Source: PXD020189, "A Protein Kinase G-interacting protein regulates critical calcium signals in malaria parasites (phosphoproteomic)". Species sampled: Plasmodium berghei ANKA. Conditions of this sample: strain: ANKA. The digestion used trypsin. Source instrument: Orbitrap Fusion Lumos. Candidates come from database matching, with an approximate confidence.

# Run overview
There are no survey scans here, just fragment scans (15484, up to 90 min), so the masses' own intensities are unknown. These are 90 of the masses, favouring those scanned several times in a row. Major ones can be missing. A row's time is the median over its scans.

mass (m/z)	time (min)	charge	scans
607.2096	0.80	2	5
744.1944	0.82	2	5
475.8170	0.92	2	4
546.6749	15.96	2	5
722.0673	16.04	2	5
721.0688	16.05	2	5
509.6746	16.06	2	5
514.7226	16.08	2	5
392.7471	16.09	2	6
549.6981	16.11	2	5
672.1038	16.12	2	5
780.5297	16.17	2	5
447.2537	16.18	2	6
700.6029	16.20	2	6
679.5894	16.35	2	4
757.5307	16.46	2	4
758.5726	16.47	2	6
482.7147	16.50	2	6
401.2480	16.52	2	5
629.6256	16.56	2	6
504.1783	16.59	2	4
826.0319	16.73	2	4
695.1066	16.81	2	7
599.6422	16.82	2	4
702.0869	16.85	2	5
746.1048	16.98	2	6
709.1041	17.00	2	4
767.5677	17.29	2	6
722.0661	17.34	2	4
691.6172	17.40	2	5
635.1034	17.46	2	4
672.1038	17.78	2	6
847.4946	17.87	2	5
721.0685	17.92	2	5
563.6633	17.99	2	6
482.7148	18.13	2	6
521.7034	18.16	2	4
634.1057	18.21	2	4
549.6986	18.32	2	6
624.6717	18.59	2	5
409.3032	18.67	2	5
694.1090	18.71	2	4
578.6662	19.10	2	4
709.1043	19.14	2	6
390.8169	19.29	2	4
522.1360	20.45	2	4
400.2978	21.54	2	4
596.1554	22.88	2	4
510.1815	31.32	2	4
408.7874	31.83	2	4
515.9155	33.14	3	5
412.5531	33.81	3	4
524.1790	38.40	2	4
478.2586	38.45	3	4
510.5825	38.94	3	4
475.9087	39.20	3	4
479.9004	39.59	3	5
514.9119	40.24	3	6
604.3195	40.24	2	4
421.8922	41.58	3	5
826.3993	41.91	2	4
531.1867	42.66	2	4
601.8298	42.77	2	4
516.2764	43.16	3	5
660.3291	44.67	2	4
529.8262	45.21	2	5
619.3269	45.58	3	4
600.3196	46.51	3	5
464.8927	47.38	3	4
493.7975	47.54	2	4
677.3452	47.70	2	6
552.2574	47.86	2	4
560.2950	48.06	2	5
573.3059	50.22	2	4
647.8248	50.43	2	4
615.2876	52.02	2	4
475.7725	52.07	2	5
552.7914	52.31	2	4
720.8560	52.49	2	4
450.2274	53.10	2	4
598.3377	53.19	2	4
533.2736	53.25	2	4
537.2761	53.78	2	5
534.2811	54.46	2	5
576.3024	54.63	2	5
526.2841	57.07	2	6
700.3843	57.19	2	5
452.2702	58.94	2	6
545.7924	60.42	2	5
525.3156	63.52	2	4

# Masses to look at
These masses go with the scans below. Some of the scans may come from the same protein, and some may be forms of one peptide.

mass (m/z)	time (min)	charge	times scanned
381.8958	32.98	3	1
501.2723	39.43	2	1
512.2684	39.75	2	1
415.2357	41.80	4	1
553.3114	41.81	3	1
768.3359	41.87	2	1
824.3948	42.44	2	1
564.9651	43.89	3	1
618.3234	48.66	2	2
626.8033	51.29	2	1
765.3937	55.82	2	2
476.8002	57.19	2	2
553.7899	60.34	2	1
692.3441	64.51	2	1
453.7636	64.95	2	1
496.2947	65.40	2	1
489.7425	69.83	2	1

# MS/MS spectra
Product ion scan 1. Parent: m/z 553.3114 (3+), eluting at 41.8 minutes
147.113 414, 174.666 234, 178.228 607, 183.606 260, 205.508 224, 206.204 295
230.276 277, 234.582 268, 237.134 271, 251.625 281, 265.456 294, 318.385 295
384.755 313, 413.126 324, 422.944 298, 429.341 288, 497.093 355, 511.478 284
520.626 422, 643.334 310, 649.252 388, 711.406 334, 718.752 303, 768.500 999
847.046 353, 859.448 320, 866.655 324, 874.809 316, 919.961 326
Peptide call: VHHC(+57.02)DLKPANLLIK (fairly confident)
Source protein: Serine/threonine protein kinase, putative (PBANKA_0901100, A0A509AL52)
Interpreted peaks: 147.113 is y1, 768.500 is y7, 384.755 is y7^2, 711.406 is y12^2, 237.134 is b2, 649.252 is b5, 643.334 is b11^2, 413.126 is internal HC(+57.02)D

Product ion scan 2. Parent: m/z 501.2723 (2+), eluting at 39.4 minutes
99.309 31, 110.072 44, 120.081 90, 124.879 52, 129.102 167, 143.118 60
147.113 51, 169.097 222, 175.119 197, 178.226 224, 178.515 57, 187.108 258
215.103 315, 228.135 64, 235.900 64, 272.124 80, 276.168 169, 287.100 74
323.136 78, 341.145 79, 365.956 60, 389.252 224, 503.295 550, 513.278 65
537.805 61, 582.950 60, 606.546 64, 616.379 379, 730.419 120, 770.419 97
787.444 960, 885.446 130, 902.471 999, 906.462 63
Peptide call: VDGNLNLTR (confident)
Source protein: protein-serine/threonine phosphatase (PBANKA_0910200, A0A509AHX4)
Interpreted peaks: 175.119 is y1, 276.168 is y2, 389.252 is y3, 503.295 is y4, 616.379 is y5, 730.419 is y6, 787.444 is y7, 902.471 is y8, 215.103 is b2, 272.124 is b3, 770.419 is y7-NH3, 885.446 is y8-NH3, 187.108 is a2, 228.135 is internal NL, 287.100 is internal DGN

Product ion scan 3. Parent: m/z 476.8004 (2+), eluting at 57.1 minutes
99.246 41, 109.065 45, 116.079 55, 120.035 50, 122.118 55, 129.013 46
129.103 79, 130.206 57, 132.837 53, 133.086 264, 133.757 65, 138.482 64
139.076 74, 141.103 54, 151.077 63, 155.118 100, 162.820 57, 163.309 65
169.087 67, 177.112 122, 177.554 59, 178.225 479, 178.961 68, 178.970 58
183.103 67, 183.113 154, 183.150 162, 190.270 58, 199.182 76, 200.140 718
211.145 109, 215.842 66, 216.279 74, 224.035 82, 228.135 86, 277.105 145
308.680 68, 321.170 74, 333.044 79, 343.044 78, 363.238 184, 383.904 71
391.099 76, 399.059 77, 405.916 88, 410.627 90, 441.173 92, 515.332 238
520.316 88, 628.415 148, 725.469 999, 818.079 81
Peptide call: NIPLIQVR (tentative)
Source protein: Ribonuclease, putative (PBANKA_1230100, A0A509ANR8), if the peptide is right
Interpreted peaks: 515.332 is y4, 628.415 is y5, 725.469 is y6, 363.238 is y6^2, 228.135 is b2, 200.140 is a2

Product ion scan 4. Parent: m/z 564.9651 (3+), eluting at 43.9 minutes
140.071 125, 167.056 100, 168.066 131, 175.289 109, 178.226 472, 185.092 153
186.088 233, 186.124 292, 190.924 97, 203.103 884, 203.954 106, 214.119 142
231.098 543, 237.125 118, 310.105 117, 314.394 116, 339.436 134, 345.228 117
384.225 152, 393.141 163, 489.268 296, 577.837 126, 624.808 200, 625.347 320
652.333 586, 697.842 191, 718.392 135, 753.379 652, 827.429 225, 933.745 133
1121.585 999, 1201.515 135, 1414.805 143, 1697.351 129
Peptide call: TENVKPSALTYDNLK (confident)
Source protein: protein-serine/threonine phosphatase (PBANKA_0910200, A0A509AHX4)
Interpreted peaks: 489.268 is y4, 652.333 is y5, 753.379 is y6, 1121.585 is y10, 625.347 is y11^2, 231.098 is b2, 827.429 is b8, 203.103 is a2, 185.092 is internal PS, 186.124 is internal NV-CO, 214.119 is internal NV, 384.225 is internal KPSA, 393.141 is internal YDN

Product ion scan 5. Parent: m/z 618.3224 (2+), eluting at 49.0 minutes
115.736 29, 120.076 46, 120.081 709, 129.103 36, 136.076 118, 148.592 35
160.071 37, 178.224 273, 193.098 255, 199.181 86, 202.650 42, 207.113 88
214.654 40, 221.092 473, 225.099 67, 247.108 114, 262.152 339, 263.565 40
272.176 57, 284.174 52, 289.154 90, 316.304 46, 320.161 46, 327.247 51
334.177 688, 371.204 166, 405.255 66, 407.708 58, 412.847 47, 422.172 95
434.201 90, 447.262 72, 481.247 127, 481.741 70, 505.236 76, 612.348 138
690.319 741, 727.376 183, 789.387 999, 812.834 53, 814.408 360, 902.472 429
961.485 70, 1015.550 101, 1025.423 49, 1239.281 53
Peptide call: GYLIVANAGDSR (confident)
Source protein: protein-serine/threonine phosphatase (PBANKA_0910200, A0A509AHX4)
Interpreted peaks: 262.152 is y2, 434.201 is y4, 505.236 is y5, 690.319 is y7, 789.387 is y8, 902.472 is y9, 1015.550 is y10, 221.092 is b2, 334.177 is b3, 447.262 is b4, 193.098 is a2, 136.076 is immonium Y

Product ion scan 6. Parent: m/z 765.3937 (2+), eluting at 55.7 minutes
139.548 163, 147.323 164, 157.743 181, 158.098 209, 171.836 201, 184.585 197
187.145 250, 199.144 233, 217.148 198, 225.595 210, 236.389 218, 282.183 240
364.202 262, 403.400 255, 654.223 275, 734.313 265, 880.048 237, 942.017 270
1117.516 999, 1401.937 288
Peptide call: no peptide assigned

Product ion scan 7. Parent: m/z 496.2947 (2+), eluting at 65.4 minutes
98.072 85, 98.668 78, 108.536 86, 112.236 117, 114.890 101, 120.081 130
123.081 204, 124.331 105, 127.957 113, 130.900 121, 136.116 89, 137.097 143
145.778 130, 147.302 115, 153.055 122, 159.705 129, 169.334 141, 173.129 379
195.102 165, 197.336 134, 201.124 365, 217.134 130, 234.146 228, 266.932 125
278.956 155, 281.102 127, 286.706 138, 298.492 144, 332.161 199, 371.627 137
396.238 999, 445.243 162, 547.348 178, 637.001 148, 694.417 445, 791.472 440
Peptide call: LSPFSLISK (confident)
Source protein: Uncharacterized protein (PBANKA_0309400, A0A509AK50)
Interpreted peaks: 234.146 is y2, 547.348 is y5, 694.417 is y6, 791.472 is y7, 396.238 is y7^2, 201.124 is b2, 445.243 is b4, 173.129 is a2, 332.161 is internal SPF, 120.081 is immonium F

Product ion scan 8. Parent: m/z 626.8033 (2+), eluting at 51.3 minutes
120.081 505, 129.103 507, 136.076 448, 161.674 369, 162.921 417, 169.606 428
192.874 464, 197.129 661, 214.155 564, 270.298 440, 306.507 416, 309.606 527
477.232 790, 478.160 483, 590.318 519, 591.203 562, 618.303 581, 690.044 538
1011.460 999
Peptide call: QINFC(+57.02)IDTNK (leaning)
Source protein: Serine/threonine protein kinase, putative (PBANKA_0901100, A0A509AL52), if the peptide is right
Interpreted peaks: 477.232 is y4, 590.318 is y5, 1011.460 is y8, 129.103 is y1-H2O, 214.155 is a2, 120.081 is immonium F

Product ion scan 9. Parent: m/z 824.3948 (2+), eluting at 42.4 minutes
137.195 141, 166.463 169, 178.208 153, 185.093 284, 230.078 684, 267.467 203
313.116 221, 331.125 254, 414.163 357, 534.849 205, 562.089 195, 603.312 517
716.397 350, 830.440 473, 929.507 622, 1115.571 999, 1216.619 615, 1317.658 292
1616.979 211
Peptide call: NDTTTGEVNINDNIK (confident)
Source protein: protein-serine/threonine phosphatase (PBANKA_0910200, A0A509AHX4)
Interpreted peaks: 603.312 is y5, 716.397 is y6, 830.440 is y7, 929.507 is y8, 1115.571 is y10, 1216.619 is y11, 1317.658 is y12, 230.078 is b2, 331.125 is b3, 313.116 is b3-H2O, 414.163 is b4-H2O

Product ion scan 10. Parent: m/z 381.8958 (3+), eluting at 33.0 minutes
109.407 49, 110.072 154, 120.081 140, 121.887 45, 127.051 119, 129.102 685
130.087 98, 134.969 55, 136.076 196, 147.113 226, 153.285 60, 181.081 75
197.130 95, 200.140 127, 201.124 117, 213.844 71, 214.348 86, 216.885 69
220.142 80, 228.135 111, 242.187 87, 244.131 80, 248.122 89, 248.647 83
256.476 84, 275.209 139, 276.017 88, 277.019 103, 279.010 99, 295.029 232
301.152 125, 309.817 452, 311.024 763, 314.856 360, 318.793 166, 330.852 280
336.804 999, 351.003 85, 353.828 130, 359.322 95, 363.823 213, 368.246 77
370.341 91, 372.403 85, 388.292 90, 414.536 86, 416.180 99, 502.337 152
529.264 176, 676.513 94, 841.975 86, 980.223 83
Peptide call: KGDIDINLKK (fairly confident)
Source protein: Serine/threonine protein kinase, putative (PBANKA_0901100, A0A509AL52)
Interpreted peaks: 147.113 is y1, 275.209 is y2, 388.292 is y3, 502.337 is y4, 301.152 is b3, 529.264 is b5, 129.102 is y1-H2O, 130.087 is y1-NH3

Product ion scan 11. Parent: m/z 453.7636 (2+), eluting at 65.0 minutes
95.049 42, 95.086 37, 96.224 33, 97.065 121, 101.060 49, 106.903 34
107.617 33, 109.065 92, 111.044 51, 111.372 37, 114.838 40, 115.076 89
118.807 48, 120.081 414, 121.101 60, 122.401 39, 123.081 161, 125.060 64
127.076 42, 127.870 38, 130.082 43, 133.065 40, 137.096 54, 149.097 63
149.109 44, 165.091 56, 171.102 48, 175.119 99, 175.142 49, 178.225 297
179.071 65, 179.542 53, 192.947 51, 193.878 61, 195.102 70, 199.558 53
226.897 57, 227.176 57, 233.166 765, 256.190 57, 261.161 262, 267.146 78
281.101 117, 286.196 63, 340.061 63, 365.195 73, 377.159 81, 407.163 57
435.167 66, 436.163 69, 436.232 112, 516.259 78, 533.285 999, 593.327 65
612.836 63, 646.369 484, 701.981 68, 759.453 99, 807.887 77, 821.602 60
Peptide call: FIIPNFR (fairly confident)
Source protein: Serine/threonine protein kinase, putative (PBANKA_0901100, A0A509AL52)
Interpreted peaks: 175.119 is y1, 436.232 is y3, 533.285 is y4, 267.146 is y4^2, 646.369 is y5, 759.453 is y6, 261.161 is b2, 516.259 is y4-NH3, 233.166 is a2, 227.176 is internal II, 120.081 is immonium F

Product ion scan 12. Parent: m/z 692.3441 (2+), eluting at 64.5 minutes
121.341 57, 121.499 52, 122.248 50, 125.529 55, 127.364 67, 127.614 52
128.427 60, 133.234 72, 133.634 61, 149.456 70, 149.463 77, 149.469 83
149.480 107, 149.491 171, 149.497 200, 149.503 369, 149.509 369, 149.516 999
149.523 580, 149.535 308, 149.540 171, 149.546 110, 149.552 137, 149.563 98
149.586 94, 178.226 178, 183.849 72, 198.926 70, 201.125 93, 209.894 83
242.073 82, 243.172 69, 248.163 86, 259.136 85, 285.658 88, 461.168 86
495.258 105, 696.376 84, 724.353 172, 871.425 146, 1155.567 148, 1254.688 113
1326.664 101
Peptide call: EVGNIFFVDDTK (leaning)
Source protein: Uncharacterized protein (PBANKA_0309400, A0A509AK50), if the peptide is right
Interpreted peaks: 248.163 is y2, 724.353 is y6, 871.425 is y7, 1155.567 is y10, 495.258 is b5-H2O, 201.125 is a2

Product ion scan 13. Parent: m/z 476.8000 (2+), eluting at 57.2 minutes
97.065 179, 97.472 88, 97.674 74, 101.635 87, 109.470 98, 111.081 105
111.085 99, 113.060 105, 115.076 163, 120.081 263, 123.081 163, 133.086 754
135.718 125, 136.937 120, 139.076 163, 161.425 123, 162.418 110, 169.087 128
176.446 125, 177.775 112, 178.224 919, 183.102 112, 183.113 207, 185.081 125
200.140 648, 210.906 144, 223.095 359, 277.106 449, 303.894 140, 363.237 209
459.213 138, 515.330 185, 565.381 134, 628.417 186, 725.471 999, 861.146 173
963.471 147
Peptide call: NIPLIQVR (leaning)
Source protein: Ribonuclease, putative (PBANKA_1230100, A0A509ANR8), if the peptide is right
Interpreted peaks: 515.330 is y4, 628.417 is y5, 725.471 is y6, 363.237 is y6^2, 200.140 is a2

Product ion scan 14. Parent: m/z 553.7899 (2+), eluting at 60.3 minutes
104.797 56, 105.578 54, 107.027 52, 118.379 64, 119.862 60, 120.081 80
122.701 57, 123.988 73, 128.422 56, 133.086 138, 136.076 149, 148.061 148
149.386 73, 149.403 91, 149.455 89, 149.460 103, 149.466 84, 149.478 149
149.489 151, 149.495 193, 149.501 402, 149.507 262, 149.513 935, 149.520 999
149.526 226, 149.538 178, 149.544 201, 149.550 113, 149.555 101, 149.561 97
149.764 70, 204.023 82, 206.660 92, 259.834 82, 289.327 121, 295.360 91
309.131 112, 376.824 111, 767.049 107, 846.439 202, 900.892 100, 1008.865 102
Peptide call: KFLNIDDIE (fairly confident)
Source protein: protein-serine/threonine phosphatase (PBANKA_0910200, A0A509AHX4)
Interpreted peaks: 148.061 is y1, 846.439 is b7, 120.081 is immonium F

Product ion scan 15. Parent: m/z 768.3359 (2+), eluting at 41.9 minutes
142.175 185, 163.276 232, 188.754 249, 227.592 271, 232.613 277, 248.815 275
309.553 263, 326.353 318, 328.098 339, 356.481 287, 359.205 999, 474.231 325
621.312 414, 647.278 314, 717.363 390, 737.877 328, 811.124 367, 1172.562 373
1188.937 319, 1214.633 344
Peptide call: ESM(+15.99)DGGNLEIDPSR (tentative)
Source protein: protein-serine/threonine phosphatase (PBANKA_0910200, A0A509AHX4), if the peptide is right
Interpreted peaks: 359.205 is y3, 474.231 is y4, 1172.562 is y11

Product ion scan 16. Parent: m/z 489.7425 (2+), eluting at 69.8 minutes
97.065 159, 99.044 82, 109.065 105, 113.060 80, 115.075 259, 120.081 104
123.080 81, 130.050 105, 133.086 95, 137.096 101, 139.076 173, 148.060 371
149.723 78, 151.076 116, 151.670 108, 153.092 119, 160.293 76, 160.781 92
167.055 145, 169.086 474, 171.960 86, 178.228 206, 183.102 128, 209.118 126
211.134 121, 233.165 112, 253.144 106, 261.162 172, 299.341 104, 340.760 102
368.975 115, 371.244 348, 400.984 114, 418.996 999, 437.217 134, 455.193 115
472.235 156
Peptide call: none found

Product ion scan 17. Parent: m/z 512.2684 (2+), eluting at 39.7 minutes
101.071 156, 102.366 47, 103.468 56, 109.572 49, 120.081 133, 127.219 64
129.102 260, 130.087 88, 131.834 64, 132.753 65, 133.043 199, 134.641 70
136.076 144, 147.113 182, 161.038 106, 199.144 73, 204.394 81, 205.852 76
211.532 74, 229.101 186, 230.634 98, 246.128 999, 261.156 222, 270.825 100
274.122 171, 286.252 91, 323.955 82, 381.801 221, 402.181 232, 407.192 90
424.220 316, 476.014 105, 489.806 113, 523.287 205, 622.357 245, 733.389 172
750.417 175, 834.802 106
Peptide call: C(+57.02)LQVVYNK (confident)
Source protein: protein-serine/threonine phosphatase (PBANKA_0910200, A0A509AHX4)
Interpreted peaks: 147.113 is y1, 261.156 is y2, 424.220 is y3, 523.287 is y4, 622.357 is y5, 750.417 is y6, 274.122 is b2, 402.181 is b3, 129.102 is y1-H2O, 130.087 is y1-NH3, 407.192 is y3-NH3, 733.389 is y6-NH3, 133.043 is a1, 246.128 is a2, 199.144 is internal VV, 101.071 is immonium Q, 136.076 is immonium Y

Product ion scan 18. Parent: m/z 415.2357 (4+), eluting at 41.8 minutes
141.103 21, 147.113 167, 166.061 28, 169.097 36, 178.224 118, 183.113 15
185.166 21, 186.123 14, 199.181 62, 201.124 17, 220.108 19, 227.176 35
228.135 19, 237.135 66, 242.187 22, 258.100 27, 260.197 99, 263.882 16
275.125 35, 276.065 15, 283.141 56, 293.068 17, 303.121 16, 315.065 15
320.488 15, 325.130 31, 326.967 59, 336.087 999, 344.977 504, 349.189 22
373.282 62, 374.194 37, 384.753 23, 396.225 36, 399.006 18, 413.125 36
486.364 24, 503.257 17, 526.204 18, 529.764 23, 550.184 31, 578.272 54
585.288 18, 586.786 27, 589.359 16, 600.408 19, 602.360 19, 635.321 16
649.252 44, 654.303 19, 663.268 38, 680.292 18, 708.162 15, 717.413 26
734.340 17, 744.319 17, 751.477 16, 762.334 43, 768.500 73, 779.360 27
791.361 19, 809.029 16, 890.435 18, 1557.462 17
Same neutral mass as scan 1, at another charge and at about the same time. Recurring here: scan 1's b2, b5, y1, y7 and y7^2.
Peptide call: VHHC(+57.02)DLKPANLLIK (confident)
Source protein: Serine/threonine protein kinase, putative (PBANKA_0901100, A0A509AL52)
Interpreted peaks: 147.113 is y1, 260.197 is y2, 373.282 is y3, 486.364 is y4, 600.408 is y5, 768.500 is y7, 384.753 is y7^2, 237.135 is b2, 374.194 is b3, 649.252 is b5, 325.130 is b5^2, 762.334 is b6, 890.435 is b7, 529.764 is b9^2, 586.786 is b10^2, 242.187 is y2-H2O, 751.477 is y7-NH3, 744.319 is b6-H2O, 578.272 is b10-NH3^2, 734.340 is a6, 283.141 is internal PAN, 396.225 is internal PANL, 413.125 is internal HC(+57.02)D, 550.184 is internal HHC(+57.02)D

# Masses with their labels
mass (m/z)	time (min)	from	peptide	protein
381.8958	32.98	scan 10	KGDIDINLKK	Serine/threonine protein kinase, putative (A0A509AL52)
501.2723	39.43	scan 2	VDGNLNLTR	protein-serine/threonine phosphatase (A0A509AHX4)
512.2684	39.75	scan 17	C(+57.02)LQVVYNK	protein-serine/threonine phosphatase (A0A509AHX4)
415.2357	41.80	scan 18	VHHC(+57.02)DLKPANLLIK	Serine/threonine protein kinase, putative (A0A509AL52)
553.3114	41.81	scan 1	VHHC(+57.02)DLKPANLLIK	Serine/threonine protein kinase, putative (A0A509AL52)
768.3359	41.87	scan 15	ESM(+15.99)DGGNLEIDPSR (uncertain)	protein-serine/threonine phosphatase (A0A509AHX4), if the peptide is right
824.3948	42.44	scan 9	NDTTTGEVNINDNIK	protein-serine/threonine phosphatase (A0A509AHX4)
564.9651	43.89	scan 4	TENVKPSALTYDNLK	protein-serine/threonine phosphatase (A0A509AHX4)
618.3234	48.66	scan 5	GYLIVANAGDSR	protein-serine/threonine phosphatase (A0A509AHX4)
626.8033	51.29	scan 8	QINFC(+57.02)IDTNK (uncertain)	Serine/threonine protein kinase, putative (A0A509AL52), if the peptide is right
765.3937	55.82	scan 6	unassigned	-
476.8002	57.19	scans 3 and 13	NIPLIQVR (uncertain)	Ribonuclease, putative (A0A509ANR8), if the peptide is right
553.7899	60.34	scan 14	KFLNIDDIE	protein-serine/threonine phosphatase (A0A509AHX4)
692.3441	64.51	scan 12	EVGNIFFVDDTK (uncertain)	Uncharacterized protein (A0A509AK50), if the peptide is right
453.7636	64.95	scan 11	FIIPNFR	Serine/threonine protein kinase, putative (A0A509AL52)
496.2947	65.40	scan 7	LSPFSLISK	Uncharacterized protein (A0A509AK50)
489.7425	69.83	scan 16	unassigned	-

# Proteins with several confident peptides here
- Scans 1, 10, 11 and 18: 3 peptides of Serine/threonine protein kinase, putative (PBANKA_0901100, A0A509AL52). These scans cover residues 452-458, 978-987 and 1167-1180 of its 1315 residues. Scan 8 may belong here too.
- Scans 2, 4, 5, 9, 14 and 17: 6 peptides of protein-serine/threonine phosphatase (PBANKA_0910200, A0A509AHX4). These scans cover residues 179-186, 245-259, 350-364, 500-511, 550-558 and 779-787 of its 787 residues. Scan 15 may belong here too.